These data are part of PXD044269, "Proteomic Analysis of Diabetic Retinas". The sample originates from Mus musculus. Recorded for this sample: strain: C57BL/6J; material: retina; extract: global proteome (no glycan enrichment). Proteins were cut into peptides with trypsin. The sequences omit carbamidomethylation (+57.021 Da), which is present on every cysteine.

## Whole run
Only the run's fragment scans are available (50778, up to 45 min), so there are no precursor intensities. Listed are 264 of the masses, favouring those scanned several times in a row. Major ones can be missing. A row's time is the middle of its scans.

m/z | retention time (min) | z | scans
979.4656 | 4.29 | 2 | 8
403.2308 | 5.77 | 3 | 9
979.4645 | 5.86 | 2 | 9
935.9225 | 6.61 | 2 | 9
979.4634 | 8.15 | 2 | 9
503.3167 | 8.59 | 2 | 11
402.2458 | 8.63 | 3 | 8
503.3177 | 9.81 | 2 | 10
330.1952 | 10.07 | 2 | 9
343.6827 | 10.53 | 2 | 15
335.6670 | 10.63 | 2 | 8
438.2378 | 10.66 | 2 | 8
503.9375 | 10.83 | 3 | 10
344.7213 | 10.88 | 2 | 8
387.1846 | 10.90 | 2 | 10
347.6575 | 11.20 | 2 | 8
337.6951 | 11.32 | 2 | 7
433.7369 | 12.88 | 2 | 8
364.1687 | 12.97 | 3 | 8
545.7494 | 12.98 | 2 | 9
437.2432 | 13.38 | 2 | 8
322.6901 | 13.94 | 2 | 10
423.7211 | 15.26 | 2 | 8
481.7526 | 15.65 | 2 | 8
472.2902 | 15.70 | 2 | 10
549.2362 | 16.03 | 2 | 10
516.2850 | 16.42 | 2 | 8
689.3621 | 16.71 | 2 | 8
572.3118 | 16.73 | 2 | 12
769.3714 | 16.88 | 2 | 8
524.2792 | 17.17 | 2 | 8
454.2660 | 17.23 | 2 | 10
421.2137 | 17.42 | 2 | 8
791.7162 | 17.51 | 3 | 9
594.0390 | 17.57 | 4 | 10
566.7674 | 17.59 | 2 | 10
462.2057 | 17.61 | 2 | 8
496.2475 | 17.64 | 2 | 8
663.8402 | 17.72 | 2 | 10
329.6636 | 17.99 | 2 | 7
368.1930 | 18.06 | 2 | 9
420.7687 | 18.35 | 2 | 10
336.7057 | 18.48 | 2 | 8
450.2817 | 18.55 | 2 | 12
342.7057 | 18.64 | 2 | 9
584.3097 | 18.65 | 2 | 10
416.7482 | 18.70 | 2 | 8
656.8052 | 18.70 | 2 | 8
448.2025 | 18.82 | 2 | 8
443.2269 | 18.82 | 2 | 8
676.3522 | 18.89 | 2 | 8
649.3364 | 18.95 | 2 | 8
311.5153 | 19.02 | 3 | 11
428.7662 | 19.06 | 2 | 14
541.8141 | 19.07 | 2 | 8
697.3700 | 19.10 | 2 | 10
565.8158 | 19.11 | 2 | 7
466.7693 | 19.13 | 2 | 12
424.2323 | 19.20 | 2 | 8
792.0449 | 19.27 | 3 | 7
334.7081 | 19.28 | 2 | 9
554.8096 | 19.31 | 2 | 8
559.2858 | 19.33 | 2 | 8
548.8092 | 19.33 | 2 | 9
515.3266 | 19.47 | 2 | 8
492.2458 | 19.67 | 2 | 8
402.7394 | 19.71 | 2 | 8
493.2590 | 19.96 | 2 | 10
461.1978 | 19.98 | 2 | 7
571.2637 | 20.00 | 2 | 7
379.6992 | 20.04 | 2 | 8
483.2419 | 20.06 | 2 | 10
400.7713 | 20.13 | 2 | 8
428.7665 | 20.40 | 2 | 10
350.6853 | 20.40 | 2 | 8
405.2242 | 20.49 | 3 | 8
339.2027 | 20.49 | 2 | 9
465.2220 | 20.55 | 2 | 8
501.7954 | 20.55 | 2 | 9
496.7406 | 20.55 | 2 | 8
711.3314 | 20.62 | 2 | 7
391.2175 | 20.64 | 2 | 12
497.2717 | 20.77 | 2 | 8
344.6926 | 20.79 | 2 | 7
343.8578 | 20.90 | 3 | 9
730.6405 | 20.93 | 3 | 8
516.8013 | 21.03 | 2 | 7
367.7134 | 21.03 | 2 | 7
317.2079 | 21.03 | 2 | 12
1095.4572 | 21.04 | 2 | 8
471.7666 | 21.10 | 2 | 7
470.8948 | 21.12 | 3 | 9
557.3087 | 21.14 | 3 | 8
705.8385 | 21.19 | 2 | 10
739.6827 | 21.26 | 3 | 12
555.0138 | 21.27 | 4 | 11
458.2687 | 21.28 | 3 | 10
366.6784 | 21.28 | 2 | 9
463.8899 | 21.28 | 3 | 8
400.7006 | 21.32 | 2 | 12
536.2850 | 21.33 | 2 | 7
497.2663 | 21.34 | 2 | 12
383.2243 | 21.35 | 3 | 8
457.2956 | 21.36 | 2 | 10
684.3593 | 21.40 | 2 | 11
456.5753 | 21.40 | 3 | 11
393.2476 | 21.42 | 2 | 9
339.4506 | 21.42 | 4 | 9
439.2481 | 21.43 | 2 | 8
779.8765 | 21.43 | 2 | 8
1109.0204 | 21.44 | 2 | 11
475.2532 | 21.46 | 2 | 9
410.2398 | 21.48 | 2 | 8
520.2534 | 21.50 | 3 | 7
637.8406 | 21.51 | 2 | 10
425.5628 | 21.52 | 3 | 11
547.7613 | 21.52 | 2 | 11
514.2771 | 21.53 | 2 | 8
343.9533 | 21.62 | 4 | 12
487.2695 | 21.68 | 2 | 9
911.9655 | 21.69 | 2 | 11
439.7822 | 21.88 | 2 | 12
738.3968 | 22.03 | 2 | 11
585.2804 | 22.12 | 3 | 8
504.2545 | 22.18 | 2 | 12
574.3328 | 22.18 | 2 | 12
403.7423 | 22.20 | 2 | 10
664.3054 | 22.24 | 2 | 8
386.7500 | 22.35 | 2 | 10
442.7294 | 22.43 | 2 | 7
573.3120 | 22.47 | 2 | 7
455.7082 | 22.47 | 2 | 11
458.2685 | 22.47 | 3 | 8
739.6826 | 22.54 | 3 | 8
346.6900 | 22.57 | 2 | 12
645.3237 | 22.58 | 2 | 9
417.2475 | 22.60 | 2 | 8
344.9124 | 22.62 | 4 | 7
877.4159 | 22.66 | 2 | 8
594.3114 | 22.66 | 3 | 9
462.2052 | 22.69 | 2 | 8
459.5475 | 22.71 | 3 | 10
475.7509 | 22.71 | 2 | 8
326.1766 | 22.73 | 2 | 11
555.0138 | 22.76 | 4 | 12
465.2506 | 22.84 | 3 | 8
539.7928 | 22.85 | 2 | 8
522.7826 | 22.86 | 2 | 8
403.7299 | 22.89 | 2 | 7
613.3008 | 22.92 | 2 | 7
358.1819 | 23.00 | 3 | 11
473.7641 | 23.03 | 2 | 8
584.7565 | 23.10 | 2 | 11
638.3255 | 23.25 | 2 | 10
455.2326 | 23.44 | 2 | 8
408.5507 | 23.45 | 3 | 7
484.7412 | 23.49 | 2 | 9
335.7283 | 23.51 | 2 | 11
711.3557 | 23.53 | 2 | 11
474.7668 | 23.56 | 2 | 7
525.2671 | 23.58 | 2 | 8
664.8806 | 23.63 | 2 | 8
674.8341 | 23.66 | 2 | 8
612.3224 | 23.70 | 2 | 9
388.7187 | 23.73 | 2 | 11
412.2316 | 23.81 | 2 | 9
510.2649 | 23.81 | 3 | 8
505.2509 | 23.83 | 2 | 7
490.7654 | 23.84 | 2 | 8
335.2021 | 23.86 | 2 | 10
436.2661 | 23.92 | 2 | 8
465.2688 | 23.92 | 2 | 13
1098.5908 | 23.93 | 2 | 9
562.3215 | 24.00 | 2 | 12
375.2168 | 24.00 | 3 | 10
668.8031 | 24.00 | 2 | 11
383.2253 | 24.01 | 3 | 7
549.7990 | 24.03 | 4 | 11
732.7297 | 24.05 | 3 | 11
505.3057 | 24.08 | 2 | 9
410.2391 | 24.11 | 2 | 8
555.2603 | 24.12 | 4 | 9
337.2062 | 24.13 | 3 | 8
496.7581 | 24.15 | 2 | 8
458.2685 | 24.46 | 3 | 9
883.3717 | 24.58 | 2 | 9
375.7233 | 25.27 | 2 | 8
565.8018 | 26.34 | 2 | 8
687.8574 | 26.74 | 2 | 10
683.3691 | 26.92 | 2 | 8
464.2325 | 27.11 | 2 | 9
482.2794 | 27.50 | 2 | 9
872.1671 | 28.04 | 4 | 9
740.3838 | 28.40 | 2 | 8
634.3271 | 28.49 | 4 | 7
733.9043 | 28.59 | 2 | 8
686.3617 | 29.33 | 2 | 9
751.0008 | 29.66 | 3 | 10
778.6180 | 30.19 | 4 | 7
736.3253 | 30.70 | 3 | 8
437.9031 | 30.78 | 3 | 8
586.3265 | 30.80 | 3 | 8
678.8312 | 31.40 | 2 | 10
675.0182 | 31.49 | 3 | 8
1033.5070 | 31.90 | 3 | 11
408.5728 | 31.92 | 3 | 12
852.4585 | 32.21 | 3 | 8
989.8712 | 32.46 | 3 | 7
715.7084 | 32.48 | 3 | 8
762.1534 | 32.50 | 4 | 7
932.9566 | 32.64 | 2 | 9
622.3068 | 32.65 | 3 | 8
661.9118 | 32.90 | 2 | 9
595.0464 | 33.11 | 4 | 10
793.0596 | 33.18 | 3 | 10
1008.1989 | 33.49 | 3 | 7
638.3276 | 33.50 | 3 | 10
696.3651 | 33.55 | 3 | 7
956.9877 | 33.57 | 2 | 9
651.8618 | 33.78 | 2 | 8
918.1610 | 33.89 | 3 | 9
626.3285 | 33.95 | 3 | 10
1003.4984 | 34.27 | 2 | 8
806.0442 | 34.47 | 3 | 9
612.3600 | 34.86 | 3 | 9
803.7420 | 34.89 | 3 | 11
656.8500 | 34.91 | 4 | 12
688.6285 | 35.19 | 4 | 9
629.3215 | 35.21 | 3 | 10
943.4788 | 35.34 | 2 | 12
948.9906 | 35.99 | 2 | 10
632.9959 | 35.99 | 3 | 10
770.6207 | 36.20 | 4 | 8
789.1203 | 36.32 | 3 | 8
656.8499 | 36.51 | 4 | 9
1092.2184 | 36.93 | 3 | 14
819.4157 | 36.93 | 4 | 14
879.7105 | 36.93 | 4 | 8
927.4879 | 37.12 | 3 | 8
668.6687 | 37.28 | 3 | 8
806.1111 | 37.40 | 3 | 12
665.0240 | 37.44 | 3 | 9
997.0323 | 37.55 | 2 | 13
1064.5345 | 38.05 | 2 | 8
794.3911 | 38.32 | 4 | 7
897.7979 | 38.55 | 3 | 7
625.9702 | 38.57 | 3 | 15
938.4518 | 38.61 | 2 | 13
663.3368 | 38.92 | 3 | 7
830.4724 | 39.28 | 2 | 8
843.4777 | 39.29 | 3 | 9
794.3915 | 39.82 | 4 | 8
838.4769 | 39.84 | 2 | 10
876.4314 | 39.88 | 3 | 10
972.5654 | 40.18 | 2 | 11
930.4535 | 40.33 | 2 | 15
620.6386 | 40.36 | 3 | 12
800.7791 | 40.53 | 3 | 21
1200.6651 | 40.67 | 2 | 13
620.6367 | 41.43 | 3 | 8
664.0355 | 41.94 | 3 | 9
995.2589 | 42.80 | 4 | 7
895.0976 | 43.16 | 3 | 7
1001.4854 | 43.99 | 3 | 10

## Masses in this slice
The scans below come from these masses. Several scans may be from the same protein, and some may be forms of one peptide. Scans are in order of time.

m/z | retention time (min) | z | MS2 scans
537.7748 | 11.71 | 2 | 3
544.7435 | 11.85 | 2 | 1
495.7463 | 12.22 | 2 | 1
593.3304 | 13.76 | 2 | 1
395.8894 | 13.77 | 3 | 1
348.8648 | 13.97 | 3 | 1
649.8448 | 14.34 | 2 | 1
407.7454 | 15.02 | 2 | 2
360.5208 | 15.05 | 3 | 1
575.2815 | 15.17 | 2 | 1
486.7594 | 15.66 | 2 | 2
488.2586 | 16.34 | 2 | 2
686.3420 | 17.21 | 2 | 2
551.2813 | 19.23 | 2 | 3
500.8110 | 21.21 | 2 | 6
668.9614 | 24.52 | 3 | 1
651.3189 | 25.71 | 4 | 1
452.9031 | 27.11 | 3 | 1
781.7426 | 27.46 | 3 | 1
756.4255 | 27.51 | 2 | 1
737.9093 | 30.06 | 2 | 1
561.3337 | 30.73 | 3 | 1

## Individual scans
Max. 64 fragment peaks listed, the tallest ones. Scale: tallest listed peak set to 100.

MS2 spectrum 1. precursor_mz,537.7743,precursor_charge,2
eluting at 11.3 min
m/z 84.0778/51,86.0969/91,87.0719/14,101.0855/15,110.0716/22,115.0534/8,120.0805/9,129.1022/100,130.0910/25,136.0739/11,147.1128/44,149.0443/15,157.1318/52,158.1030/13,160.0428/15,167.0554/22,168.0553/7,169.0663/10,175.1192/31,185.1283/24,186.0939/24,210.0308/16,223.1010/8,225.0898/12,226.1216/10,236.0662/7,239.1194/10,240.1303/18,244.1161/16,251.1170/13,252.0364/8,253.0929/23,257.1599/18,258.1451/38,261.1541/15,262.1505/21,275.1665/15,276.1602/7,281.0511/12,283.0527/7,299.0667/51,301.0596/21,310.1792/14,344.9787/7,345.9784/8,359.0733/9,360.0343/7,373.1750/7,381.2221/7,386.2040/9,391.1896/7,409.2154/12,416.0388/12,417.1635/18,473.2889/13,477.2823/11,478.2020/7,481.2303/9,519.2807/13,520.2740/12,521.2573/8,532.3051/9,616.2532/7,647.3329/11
Rank 1: LANEDKEQK
ID confidence: 0.99
Peaks accounted for:
| m/z | ion |
|---|---|
| 147.1128 | y1 |
| 275.1665 | y2 |
| 532.3051 | y4 |
| 647.3329 | y5 |
| 481.2303 | y8(2+) |
| 185.1283 | b2 |
| 129.1022 | y1-18 |
| 257.1599 | y2-18 |
| 258.1451 | y2-17 |
| 386.2040 | y3-18 |
| 157.1318 | a2 |
| 86.0969 | imm L/I |

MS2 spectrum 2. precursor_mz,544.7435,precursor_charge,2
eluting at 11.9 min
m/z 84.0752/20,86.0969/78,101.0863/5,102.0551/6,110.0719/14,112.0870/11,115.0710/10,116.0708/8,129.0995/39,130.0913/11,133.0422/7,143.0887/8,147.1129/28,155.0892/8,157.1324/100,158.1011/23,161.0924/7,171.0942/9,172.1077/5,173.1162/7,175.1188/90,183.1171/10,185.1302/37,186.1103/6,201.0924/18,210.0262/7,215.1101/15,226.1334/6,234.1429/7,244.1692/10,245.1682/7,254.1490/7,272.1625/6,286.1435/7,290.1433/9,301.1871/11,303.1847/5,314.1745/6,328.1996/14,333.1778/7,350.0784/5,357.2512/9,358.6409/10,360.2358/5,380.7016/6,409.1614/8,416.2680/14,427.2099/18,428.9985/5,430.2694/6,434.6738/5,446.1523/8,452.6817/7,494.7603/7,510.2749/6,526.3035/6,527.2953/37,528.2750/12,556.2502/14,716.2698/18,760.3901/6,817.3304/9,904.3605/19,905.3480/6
Rank 1: ALSTCEHDR
ID confidence: 0.99
Peaks accounted for:
| m/z | ion |
|---|---|
| 175.1188 | y1 |
| 290.1433 | y2 |
| 427.2099 | y3 |
| 556.2502 | y4 |
| 716.2698 | y5 |
| 358.6409 | y5(2+) |
| 817.3304 | y6 |
| 409.1614 | y6(2+) |
| 904.3605 | y7 |
| 452.6817 | y7(2+) |
| 185.1302 | b2 |
| 272.1625 | b3 |
| 254.1490 | b3-18 |
| 157.1324 | a2 |
| 244.1692 | a3 |
| 86.0969 | imm L/I |
| 102.0551 | imm E |
| 110.0719 | imm H |
| 112.0870 | imm R-17 |
| 133.0422 | imm C(cam) |

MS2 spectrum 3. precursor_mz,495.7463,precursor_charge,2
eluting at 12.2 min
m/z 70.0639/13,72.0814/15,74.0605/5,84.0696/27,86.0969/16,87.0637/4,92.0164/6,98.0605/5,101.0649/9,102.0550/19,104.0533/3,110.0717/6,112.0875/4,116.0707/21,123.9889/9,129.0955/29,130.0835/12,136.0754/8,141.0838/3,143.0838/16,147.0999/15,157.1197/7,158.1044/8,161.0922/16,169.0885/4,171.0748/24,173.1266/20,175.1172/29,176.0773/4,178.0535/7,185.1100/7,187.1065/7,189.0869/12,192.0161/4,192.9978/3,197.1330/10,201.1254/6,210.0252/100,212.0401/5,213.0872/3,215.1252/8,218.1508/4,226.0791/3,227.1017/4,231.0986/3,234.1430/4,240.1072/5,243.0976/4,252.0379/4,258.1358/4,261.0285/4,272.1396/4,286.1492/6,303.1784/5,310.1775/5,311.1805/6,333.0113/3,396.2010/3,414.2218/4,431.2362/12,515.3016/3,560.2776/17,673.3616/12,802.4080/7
Rank 1: STELEQQR
ID confidence: 0.99
Peaks accounted for:
| m/z | ion |
|---|---|
| 175.1172 | y1 |
| 303.1784 | y2 |
| 431.2362 | y3 |
| 560.2776 | y4 |
| 673.3616 | y5 |
| 802.4080 | y6 |
| 189.0869 | b2 |
| 286.1492 | y2-17 |
| 171.0748 | b2-18 |
| 161.0922 | a2 |
| 74.0605 | imm T |
| 86.0969 | imm L/I |
| 102.0550 | imm E |
| 112.0875 | imm R-17 |

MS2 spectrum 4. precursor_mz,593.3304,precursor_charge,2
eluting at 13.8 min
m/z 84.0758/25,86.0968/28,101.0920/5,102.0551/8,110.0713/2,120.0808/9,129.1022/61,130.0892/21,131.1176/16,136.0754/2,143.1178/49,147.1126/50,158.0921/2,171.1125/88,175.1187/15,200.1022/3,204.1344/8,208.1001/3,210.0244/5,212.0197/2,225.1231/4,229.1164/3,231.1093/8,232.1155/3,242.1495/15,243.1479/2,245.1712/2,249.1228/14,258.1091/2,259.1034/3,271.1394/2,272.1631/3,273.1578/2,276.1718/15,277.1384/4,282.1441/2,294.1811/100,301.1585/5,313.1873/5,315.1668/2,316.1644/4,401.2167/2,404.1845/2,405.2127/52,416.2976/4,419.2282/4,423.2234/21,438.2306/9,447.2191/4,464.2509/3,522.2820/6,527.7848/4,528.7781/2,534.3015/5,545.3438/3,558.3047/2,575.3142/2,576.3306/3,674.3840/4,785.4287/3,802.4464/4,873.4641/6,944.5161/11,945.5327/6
Rank 1: LQAAQEELKR
ID confidence: 0.90
Peaks accounted for:
| m/z | ion |
|---|---|
| 175.1187 | y1 |
| 416.2976 | y3 |
| 545.3438 | y4 |
| 674.3840 | y5 |
| 802.4464 | y6 |
| 944.5161 | y8 |
| 242.1495 | b2 |
| 313.1873 | b3 |
| 158.0921 | y1-17 |
| 464.2509 | y8-17(2+) |
| 527.7848 | y9-18(2+) |
| 225.1231 | b2-17 |
| 86.0968 | imm L/I |
| 102.0551 | imm E |

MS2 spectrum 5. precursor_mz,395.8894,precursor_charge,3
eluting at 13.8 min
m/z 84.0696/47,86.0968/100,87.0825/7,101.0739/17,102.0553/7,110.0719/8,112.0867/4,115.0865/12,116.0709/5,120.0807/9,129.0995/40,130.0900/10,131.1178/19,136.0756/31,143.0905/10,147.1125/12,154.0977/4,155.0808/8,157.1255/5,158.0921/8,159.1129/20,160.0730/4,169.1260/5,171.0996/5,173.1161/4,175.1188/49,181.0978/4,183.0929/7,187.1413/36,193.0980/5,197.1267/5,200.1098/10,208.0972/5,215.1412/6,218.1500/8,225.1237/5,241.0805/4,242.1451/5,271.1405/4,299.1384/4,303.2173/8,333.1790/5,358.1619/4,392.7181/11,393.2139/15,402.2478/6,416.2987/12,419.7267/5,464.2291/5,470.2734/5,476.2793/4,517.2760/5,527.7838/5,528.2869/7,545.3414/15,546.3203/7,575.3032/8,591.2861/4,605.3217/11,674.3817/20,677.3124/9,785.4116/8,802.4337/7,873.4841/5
The same neutral mass as scan 4, in a different charge state and at about the same time. Shared peaks include that scan's b2, y1, y3, y4, y5 and y6.
Rank 1: LQAAQEELKR
ID confidence: 0.99
Peaks accounted for:
| m/z | ion |
|---|---|
| 175.1188 | y1 |
| 303.2173 | y2 |
| 416.2987 | y3 |
| 545.3414 | y4 |
| 674.3817 | y5 |
| 802.4337 | y6 |
| 873.4841 | y7 |
| 242.1451 | b2 |
| 158.0921 | y1-17 |
| 785.4116 | y6-17 |
| 392.7181 | y6-18(2+) |
| 393.2139 | y6-17(2+) |
| 527.7838 | y9-18(2+) |
| 528.2869 | y9-17(2+) |
| 225.1237 | b2-17 |
| 271.1405 | QAA internal |
| 86.0968 | imm L/I |
| 102.0553 | imm E |
| 112.0867 | imm R-17 |

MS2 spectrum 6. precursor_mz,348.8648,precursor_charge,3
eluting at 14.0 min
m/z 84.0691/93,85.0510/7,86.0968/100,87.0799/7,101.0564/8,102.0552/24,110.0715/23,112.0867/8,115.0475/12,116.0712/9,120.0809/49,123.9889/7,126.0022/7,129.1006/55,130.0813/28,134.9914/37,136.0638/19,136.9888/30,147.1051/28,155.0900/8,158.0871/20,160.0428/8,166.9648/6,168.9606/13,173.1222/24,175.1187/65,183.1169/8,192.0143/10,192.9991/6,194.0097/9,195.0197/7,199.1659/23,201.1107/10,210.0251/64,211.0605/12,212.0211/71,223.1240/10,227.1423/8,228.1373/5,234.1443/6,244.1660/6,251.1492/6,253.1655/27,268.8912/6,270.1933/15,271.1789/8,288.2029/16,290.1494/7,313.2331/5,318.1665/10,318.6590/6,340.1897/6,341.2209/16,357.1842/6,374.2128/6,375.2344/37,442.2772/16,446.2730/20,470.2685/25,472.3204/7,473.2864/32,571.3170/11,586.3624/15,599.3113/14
Rank 1: LRAEEASLR
ID confidence: 0.99
Peaks accounted for:
| m/z | ion |
|---|---|
| 175.1187 | y1 |
| 288.2029 | y2 |
| 375.2344 | y3 |
| 446.2730 | y4 |
| 270.1933 | b2 |
| 470.2685 | b4 |
| 599.3113 | b5 |
| 271.1789 | y2-17 |
| 253.1655 | b2-17 |
| 313.2331 | a3 |
| 442.2772 | a4 |
| 571.3170 | a5 |
| 86.0968 | imm L/I |
| 102.0552 | imm E |
| 112.0867 | imm R-17 |

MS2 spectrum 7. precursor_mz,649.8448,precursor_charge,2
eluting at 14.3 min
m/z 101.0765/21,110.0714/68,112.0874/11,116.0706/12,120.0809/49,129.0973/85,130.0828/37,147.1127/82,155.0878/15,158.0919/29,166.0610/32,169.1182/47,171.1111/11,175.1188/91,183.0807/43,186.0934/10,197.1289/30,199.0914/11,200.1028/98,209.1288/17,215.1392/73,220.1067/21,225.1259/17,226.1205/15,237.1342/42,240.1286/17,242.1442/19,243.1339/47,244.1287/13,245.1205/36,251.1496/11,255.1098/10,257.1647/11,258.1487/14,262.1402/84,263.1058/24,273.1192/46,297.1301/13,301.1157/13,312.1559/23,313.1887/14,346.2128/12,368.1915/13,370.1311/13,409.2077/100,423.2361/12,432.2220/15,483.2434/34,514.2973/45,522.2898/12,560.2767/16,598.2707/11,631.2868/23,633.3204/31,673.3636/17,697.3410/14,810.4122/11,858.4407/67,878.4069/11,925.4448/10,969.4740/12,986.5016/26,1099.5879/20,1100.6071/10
Rank 1: AQLQGQLQQER
ID confidence: 0.99
Peaks accounted for:
| m/z | ion |
|---|---|
| 175.1188 | y1 |
| 432.2220 | y3 |
| 560.2767 | y4 |
| 673.3636 | y5 |
| 858.4407 | y7 |
| 986.5016 | y8 |
| 1099.5879 | y9 |
| 200.1028 | b2 |
| 313.1887 | b3 |
| 158.0919 | y1-17 |
| 969.4740 | y8-17 |
| 423.2361 | b4-18 |
| 112.0874 | imm R-17 |

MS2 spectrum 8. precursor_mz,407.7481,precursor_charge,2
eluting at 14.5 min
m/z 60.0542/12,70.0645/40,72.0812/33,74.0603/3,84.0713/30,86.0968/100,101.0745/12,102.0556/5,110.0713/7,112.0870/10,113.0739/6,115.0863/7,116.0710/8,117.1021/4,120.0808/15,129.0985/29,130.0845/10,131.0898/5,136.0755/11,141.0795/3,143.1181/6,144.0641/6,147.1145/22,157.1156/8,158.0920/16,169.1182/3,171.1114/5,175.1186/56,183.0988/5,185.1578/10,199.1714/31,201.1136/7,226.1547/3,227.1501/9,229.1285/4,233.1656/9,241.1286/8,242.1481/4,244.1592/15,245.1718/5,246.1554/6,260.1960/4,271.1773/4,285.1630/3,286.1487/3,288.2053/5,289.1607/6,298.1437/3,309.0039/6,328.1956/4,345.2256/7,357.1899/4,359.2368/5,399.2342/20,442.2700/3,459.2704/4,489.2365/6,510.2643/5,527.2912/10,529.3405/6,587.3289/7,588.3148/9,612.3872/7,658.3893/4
Rank 1: REALGLR
ID confidence: 0.99
Peaks accounted for:
| m/z | ion |
|---|---|
| 175.1186 | y1 |
| 288.2053 | y2 |
| 345.2256 | y3 |
| 529.3405 | y5 |
| 658.3893 | y6 |
| 286.1487 | b2 |
| 357.1899 | b3 |
| 527.2912 | b5 |
| 158.0920 | y1-17 |
| 271.1773 | y2-17 |
| 328.1956 | y3-17 |
| 510.2643 | b5-17 |
| 399.2342 | prec-17(2+) |
| 242.1481 | ALG internal |
| 86.0968 | imm L/I |
| 102.0556 | imm E |
| 112.0870 | imm R-17 |

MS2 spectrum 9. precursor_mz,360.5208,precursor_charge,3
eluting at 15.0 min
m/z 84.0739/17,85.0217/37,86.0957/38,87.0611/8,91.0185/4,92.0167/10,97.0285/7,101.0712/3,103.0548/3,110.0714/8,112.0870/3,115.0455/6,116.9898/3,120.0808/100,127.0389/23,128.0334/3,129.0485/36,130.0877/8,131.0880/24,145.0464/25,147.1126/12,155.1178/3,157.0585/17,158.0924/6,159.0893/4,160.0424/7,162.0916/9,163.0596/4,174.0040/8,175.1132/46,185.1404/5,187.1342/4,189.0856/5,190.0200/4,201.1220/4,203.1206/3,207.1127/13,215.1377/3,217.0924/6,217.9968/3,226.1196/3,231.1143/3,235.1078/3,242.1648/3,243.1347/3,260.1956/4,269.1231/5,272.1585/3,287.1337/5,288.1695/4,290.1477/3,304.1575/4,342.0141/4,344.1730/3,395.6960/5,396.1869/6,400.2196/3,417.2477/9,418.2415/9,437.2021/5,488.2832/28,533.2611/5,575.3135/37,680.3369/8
Rank 1: SALQFDKDR
ID confidence: 0.98
Peaks accounted for:
| m/z | ion |
|---|---|
| 290.1477 | y2 |
| 418.2415 | y3 |
| 533.2611 | y4 |
| 680.3369 | y5 |
| 272.1585 | b3 |
| 400.2196 | b4 |
| 158.0924 | y1-17 |
| 395.6960 | y6-18(2+) |
| 396.1869 | y6-17(2+) |
| 86.0957 | imm L/I |
| 101.0712 | imm Q |
| 112.0870 | imm R-17 |
| 120.0808 | imm F |

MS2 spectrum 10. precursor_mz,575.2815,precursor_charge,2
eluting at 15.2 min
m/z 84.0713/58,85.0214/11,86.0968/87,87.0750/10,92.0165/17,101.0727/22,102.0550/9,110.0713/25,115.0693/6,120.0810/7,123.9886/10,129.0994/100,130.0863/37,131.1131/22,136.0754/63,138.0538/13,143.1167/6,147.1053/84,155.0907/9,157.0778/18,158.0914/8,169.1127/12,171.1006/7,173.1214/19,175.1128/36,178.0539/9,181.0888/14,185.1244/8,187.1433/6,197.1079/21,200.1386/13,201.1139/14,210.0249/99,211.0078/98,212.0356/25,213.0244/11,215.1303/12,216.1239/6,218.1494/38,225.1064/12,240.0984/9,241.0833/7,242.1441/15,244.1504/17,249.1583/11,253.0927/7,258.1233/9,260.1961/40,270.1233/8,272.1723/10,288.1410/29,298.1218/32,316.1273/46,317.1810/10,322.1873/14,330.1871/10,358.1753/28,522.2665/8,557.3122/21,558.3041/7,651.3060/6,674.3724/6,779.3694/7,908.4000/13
Rank 1: LQEQEAEFR
ID confidence: 0.80
Could also be: none of these - 0.20
Peaks accounted for:
| m/z | ion |
|---|---|
| 322.1873 | y2 |
| 522.2665 | y4 |
| 651.3060 | y5 |
| 779.3694 | y6 |
| 908.4000 | y7 |
| 158.0914 | y1-17 |
| 86.0968 | imm L/I |
| 102.0550 | imm E |
| 120.0810 | imm F |

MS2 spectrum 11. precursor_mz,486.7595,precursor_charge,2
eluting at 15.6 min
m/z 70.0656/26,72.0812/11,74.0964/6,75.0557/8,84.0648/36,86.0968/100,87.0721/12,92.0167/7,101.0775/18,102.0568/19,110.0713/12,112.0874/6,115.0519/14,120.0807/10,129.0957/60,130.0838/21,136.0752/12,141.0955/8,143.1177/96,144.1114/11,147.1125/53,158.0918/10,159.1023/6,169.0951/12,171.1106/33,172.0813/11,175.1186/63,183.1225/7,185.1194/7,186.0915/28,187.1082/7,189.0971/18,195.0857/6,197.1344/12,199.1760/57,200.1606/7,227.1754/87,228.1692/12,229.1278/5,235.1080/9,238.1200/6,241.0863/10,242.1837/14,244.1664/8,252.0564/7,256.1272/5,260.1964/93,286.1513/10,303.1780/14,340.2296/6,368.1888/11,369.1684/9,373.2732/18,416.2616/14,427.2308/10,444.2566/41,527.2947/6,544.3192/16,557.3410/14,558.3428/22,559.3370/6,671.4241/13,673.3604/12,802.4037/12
Rank 1: GLEEQLQR
ID confidence: 0.99
Peaks accounted for:
| m/z | ion |
|---|---|
| 175.1186 | y1 |
| 303.1780 | y2 |
| 416.2616 | y3 |
| 544.3192 | y4 |
| 673.3604 | y5 |
| 802.4037 | y6 |
| 171.1106 | b2 |
| 158.0918 | y1-17 |
| 286.1513 | y2-17 |
| 527.2947 | y4-17 |
| 143.1177 | a2 |
| 86.0968 | imm L/I |
| 112.0874 | imm R-17 |

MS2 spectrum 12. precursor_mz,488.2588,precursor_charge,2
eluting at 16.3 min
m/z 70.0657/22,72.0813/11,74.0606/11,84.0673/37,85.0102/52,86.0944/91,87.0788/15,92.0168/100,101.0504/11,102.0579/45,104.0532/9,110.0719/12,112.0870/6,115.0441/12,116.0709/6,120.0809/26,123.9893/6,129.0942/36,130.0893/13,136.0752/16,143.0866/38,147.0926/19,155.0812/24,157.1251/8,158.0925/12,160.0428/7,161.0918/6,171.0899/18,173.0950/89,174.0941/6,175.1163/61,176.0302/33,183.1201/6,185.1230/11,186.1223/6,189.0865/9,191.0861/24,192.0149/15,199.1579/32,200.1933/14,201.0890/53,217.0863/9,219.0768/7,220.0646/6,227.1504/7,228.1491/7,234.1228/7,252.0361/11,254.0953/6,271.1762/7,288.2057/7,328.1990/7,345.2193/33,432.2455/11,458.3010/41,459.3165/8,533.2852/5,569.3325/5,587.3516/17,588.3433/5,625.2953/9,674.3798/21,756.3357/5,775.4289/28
Rank 1: AETSELGLR
ID confidence: 0.99
Peaks accounted for:
| m/z | ion |
|---|---|
| 175.1163 | y1 |
| 288.2057 | y2 |
| 345.2193 | y3 |
| 458.3010 | y4 |
| 587.3516 | y5 |
| 674.3798 | y6 |
| 775.4289 | y7 |
| 201.0890 | b2 |
| 158.0925 | y1-17 |
| 271.1762 | y2-17 |
| 328.1990 | y3-17 |
| 569.3325 | y5-18 |
| 173.0950 | a2 |
| 74.0606 | imm T |
| 86.0944 | imm L/I |
| 112.0870 | imm R-17 |

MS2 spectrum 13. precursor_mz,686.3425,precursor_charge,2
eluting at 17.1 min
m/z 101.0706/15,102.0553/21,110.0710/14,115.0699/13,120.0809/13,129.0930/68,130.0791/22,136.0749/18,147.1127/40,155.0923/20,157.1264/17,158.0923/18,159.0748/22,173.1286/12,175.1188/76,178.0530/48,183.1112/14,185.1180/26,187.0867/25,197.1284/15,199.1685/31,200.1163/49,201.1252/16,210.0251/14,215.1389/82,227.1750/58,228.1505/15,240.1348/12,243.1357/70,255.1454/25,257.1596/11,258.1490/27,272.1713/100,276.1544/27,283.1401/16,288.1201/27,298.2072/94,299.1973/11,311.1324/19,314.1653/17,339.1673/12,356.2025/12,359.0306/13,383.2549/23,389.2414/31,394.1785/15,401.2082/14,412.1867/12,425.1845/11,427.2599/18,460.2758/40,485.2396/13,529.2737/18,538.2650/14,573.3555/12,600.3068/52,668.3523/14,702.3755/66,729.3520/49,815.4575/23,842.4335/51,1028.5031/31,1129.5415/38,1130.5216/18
Rank 1: LETGELEAQEPR
ID confidence: 0.99
Peaks accounted for:
| m/z | ion |
|---|---|
| 175.1188 | y1 |
| 272.1713 | y2 |
| 529.2737 | y4 |
| 600.3068 | y5 |
| 729.3520 | y6 |
| 842.4335 | y7 |
| 1028.5031 | y9 |
| 1129.5415 | y10 |
| 243.1357 | b2 |
| 401.2082 | b4 |
| 158.0923 | y1-17 |
| 255.1454 | y2-17 |
| 215.1389 | a2 |
| 288.1201 | ETG internal |
| 101.0706 | imm Q |
| 102.0553 | imm E |

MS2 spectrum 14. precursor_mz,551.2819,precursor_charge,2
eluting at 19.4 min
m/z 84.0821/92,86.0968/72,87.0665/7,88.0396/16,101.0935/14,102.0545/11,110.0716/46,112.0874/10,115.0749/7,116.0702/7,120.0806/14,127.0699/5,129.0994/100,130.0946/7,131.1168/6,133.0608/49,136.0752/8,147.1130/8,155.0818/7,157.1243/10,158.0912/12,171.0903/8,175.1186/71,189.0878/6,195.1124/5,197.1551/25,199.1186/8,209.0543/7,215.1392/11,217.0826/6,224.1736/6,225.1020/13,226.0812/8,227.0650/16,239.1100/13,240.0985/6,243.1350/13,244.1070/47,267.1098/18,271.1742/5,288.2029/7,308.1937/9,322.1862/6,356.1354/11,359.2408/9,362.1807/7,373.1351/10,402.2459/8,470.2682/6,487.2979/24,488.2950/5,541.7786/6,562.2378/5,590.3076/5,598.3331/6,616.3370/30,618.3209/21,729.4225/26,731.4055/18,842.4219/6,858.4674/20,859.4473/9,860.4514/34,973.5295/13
Rank 1: DQELEQALR
ID confidence: 0.99
Peaks accounted for:
| m/z | ion |
|---|---|
| 175.1186 | y1 |
| 288.2029 | y2 |
| 359.2408 | y3 |
| 487.2979 | y4 |
| 616.3370 | y5 |
| 729.4225 | y6 |
| 858.4674 | y7 |
| 373.1351 | b3 |
| 158.0912 | y1-17 |
| 271.1742 | y2-17 |
| 470.2682 | y4-17 |
| 598.3331 | y5-18 |
| 226.0812 | b2-18 |
| 227.0650 | b2-17 |
| 88.0396 | a1 |
| 86.0968 | imm L/I |
| 102.0545 | imm E |
| 112.0874 | imm R-17 |

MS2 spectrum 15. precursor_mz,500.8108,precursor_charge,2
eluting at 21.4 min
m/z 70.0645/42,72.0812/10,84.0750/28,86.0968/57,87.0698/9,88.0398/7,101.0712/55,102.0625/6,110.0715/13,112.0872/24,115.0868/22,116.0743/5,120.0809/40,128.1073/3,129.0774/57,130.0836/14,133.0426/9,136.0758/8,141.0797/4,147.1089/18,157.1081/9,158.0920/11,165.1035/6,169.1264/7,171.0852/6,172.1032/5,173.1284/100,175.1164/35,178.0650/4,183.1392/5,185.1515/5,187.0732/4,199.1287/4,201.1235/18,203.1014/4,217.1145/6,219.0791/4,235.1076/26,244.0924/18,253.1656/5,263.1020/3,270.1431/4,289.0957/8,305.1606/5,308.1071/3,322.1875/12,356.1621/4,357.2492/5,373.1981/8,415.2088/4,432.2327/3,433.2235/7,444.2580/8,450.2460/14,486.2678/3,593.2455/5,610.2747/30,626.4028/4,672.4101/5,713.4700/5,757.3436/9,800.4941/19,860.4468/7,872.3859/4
Rank 1: no peptide assigned

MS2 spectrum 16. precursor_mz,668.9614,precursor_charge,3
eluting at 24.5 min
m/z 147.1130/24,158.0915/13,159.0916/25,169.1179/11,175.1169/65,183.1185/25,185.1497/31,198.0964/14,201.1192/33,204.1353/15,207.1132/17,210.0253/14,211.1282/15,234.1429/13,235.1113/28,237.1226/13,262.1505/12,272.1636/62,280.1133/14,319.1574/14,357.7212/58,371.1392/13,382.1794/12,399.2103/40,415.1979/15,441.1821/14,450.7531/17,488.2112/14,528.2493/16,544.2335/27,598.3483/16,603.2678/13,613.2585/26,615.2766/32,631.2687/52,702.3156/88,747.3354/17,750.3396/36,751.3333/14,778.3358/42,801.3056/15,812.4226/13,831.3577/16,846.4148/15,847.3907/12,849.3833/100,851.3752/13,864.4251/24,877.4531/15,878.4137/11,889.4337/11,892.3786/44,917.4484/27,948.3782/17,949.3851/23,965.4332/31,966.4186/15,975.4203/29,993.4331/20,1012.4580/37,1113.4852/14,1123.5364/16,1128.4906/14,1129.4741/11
Rank 1: REEESFNTYFSSEHSR
ID confidence: 0.99
Peaks accounted for:
| m/z | ion |
|---|---|
| 175.1169 | y1 |
| 262.1505 | y2 |
| 399.2103 | y3 |
| 528.2493 | y4 |
| 615.2766 | y5 |
| 702.3156 | y6 |
| 849.3833 | y7 |
| 1012.4580 | y8 |
| 1113.4852 | y9 |
| 415.1979 | b3 |
| 544.2335 | b4 |
| 631.2687 | b5 |
| 778.3358 | b6 |
| 892.3786 | b7 |
| 993.4331 | b8 |
| 158.0915 | y1-17 |
| 382.1794 | y3-17 |
| 851.3752 | y14-18(2+) |
| 613.2585 | b5-18 |
| 975.4203 | b8-18 |
| 488.2112 | b8-18(2+) |
| 750.3396 | a6 |
| 965.4332 | a8 |

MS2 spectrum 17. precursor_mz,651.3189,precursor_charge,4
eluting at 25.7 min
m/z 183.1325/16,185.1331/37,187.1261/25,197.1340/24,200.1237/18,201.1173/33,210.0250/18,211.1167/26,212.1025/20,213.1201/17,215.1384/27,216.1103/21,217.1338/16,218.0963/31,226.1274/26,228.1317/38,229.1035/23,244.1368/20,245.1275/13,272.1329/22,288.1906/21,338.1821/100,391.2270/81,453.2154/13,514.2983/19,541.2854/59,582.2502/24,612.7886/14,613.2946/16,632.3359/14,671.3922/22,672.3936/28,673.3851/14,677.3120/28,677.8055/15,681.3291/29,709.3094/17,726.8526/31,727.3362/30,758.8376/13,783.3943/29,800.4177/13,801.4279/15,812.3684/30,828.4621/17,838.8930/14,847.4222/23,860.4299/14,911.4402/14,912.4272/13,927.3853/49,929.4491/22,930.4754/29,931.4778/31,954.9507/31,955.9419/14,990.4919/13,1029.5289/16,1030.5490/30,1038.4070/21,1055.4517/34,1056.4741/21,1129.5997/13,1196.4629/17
Rank 1: VQTSTLSQQLVEM(ox)EAERDHAASR
ID confidence: 0.60
Could also be: none of these - 0.40
Peaks accounted for:
| m/z | ion |
|---|---|
| 541.2854 | y5 |
| 709.3094 | y12(2+) |
| 758.8376 | y13(2+) |
| 228.1317 | b2 |
| 244.1368 | y2-18 |
| 245.1275 | y2-17 |
| 677.3120 | y12-64(2+) |

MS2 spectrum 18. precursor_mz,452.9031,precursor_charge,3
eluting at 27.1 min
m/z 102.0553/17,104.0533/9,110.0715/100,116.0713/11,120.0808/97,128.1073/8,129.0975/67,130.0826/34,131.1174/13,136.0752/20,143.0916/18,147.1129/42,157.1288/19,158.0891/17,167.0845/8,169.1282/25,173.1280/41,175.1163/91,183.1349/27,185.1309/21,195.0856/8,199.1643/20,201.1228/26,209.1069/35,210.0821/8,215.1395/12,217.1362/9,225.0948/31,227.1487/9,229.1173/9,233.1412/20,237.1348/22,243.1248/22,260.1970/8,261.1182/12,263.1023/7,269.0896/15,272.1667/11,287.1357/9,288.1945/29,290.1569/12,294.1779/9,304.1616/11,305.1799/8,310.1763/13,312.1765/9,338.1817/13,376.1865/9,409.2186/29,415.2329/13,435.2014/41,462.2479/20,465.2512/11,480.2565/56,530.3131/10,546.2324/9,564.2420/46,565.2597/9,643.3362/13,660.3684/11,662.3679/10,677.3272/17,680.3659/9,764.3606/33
Rank 1: HSLAAISLEMER
ID confidence: 0.99
Peaks accounted for:
| m/z | ion |
|---|---|
| 175.1163 | y1 |
| 304.1616 | y2 |
| 435.2014 | y3 |
| 564.2420 | y4 |
| 677.3272 | y5 |
| 764.3606 | y6 |
| 225.0948 | b2 |
| 338.1817 | b3 |
| 409.2186 | b4 |
| 480.2565 | b5 |
| 680.3659 | b7 |
| 287.1357 | y2-17 |
| 546.2324 | y4-18 |
| 462.2479 | b5-18 |
| 662.3679 | b7-18 |
| 102.0553 | imm E |
| 104.0533 | imm M |
| 110.0715 | imm H |

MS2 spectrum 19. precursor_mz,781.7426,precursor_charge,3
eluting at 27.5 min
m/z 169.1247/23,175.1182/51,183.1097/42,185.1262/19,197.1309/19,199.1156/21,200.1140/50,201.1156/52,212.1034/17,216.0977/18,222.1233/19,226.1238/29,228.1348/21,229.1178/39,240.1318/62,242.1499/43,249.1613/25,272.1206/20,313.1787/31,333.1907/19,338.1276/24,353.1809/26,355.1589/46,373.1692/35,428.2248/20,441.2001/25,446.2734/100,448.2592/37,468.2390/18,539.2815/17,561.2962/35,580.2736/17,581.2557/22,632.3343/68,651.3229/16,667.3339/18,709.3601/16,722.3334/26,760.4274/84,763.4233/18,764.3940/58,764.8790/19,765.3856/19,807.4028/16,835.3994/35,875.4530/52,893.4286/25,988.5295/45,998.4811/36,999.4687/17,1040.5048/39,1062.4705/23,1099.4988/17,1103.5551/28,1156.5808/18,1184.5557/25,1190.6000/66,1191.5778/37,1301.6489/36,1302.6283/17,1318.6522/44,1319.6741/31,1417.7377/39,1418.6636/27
Rank 1: EKDLAQLQVQSDLDKADLSAR
ID confidence: 0.99
Peaks accounted for:
| m/z | ion |
|---|---|
| 175.1182 | y1 |
| 333.1907 | y3 |
| 446.2734 | y4 |
| 561.2962 | y5 |
| 632.3343 | y6 |
| 760.4274 | y7 |
| 875.4530 | y8 |
| 988.5295 | y9 |
| 1103.5551 | y10 |
| 1190.6000 | y11 |
| 1318.6522 | y12 |
| 1417.7377 | y13 |
| 709.3601 | y13(2+) |
| 373.1692 | b3 |
| 1301.6489 | y12-17 |
| 651.3229 | y12-17(2+) |
| 764.3940 | y14-18(2+) |
| 764.8790 | y14-17(2+) |
| 240.1318 | b2-18 |
| 355.1589 | b3-18 |
| 468.2390 | b4-18 |
| 539.2815 | b5-18 |
| 667.3339 | b6-18 |
| 185.1262 | LA internal |
| 216.0977 | QS internal |
| 228.1348 | QV internal |
| 229.1178 | DL internal |
| 242.1499 | QL internal |
| 765.3856 | y14-17(2+) iso1 |

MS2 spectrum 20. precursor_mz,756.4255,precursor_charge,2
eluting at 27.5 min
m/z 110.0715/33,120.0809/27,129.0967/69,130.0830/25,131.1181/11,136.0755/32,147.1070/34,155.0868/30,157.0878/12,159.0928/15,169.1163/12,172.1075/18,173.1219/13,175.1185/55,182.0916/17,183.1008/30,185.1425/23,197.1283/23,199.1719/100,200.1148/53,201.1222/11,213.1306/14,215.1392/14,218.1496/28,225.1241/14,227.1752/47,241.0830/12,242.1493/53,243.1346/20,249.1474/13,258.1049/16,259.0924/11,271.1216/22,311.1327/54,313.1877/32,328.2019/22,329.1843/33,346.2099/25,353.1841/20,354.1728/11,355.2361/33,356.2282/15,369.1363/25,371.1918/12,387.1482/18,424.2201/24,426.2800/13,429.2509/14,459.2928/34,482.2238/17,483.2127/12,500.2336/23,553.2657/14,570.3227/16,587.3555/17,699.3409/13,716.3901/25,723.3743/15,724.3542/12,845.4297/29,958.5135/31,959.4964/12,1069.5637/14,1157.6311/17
Rank 1: LLQAQLEEQLQAK
ID confidence: 0.99
Peaks accounted for:
| m/z | ion |
|---|---|
| 218.1496 | y2 |
| 346.2099 | y3 |
| 459.2928 | y4 |
| 587.3555 | y5 |
| 716.3901 | y6 |
| 845.4297 | y7 |
| 958.5135 | y8 |
| 1157.6311 | y10 |
| 227.1752 | b2 |
| 355.2361 | b3 |
| 201.1222 | y2-17 |
| 329.1843 | y3-17 |
| 570.3227 | y5-17 |
| 1069.5637 | y9-17 |
| 313.1877 | LQA internal |
| 353.1841 | QLE-18 internal |
| 371.1918 | QLE internal |
| 387.1482 | EEQ internal |
| 500.2336 | QLEE internal |

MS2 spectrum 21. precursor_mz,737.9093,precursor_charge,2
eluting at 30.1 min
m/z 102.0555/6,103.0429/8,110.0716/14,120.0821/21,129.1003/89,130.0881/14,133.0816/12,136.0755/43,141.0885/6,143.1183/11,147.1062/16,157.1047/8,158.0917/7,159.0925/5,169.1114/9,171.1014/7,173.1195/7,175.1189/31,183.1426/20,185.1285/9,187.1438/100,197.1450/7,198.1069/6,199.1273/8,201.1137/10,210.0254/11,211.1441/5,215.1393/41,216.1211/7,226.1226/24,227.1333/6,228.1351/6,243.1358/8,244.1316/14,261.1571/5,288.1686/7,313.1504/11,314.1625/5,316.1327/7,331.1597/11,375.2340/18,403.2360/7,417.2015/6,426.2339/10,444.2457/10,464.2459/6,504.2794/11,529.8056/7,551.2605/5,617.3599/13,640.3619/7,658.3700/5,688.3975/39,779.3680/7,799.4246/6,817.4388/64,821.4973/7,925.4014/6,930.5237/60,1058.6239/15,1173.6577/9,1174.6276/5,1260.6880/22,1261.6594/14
Rank 1: TLSDKLEALESLR
ID confidence: 0.99
Peaks accounted for:
| m/z | ion |
|---|---|
| 175.1189 | y1 |
| 375.2340 | y3 |
| 504.2794 | y4 |
| 617.3599 | y5 |
| 688.3975 | y6 |
| 817.4388 | y7 |
| 930.5237 | y8 |
| 1058.6239 | y9 |
| 529.8056 | y9(2+) |
| 1173.6577 | y10 |
| 1260.6880 | y11 |
| 215.1393 | b2 |
| 417.2015 | b4 |
| 658.3700 | b6 |
| 158.0917 | y1-17 |
| 799.4246 | y7-18 |
| 640.3619 | b6-18 |
| 187.1438 | a2 |
| 185.1285 | AL internal |
| 243.1358 | LE internal |
| 313.1504 | SDK-18 internal |
| 331.1597 | SDK internal |
| 444.2457 | LSDK internal |
| 102.0555 | imm E |

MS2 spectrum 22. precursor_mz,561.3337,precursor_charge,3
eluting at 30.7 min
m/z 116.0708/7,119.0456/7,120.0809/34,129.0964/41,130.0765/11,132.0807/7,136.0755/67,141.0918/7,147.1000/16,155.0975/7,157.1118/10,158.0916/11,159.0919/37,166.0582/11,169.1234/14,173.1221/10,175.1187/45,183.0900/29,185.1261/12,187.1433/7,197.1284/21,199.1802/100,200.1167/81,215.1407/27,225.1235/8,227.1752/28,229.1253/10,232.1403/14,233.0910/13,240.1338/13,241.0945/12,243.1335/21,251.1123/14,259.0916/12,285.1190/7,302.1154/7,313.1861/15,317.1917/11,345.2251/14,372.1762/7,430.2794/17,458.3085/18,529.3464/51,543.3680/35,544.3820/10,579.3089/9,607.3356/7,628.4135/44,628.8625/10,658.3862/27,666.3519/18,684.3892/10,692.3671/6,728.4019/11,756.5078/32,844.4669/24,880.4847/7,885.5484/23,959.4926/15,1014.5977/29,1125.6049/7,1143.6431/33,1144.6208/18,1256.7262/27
Rank 1: LIAQLEEEKVALLGR
ID confidence: 0.99
Peaks accounted for:
| m/z | ion |
|---|---|
| 175.1187 | y1 |
| 232.1403 | y2 |
| 345.2251 | y3 |
| 458.3085 | y4 |
| 529.3464 | y5 |
| 628.4135 | y6 |
| 756.5078 | y7 |
| 885.5484 | y8 |
| 1014.5977 | y9 |
| 1143.6431 | y10 |
| 1256.7262 | y11 |
| 628.8625 | y11(2+) |
| 728.4019 | y13(2+) |
| 227.1752 | b2 |
| 158.0916 | y1-17 |
| 199.1802 | a2 |
| 313.1861 | IAQ internal |
| 372.1762 | LEE internal |
Probably co-isolated: YDWDLLAAR (2+, m/z 561.78): y3 317.1917, y4 430.2794, y6 658.3862, y7 844.4669, y8 959.4926

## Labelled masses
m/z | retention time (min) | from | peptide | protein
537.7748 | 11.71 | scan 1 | LANEDKEQK | Crocc
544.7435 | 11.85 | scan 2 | ALSTCEHDR | Crocc
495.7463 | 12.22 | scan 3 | STELEQQR | Crocc
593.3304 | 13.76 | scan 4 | LQAAQEELKR | Crocc
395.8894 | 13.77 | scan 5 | LQAAQEELKR | Crocc
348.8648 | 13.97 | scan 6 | LRAEEASLR | Crocc
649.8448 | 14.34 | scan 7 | AQLQGQLQQER | Crocc
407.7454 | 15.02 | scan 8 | REALGLR | Crocc
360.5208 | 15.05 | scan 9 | SALQFDKDR | Crocc
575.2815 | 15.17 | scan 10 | LQEQEAEFR (uncertain) | Crocc, if the peptide is right
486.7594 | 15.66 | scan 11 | GLEEQLQR | Crocc
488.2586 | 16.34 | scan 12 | AETSELGLR | Crocc
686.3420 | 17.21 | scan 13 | LETGELEAQEPR | Crocc
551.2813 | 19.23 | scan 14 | DQELEQALR | Crocc
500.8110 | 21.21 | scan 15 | unassigned | -
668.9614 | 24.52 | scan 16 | REEESFNTYFSSEHSR | Crocc
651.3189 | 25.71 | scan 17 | VQTSTLSQQLVEM(ox)EAERDHAASR (uncertain) | Crocc, if the peptide is right
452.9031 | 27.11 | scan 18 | HSLAAISLEMER | Crocc
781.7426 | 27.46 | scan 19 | EKDLAQLQVQSDLDKADLSAR | Crocc
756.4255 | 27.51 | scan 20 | LLQAQLEEQLQAK | Crocc
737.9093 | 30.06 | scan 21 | TLSDKLEALESLR | Crocc
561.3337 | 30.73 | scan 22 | LIAQLEEEKVALLGR | Crocc

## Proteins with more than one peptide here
- Scans 1, 2, 3, 4, 5, 6, 7, 8, 9, 11, 12, 13, 14, 16, 18, 19, 20, 21 and 22: 18 peptides of Rootletin (Crocc, Q8CJ40). These scans cover residues 126-137, 200-207, 282-297, 364-376, 380-400, 424-436, 566-573, 630-639, 728-736, 759-773, 848-856, 1015-1025, 1084-1095, 1239-1247, 1323-1329, 1397-1405, 1748-1756 and 1860-1868 of its 2009 residues. Scans 10 and 17 may belong here too.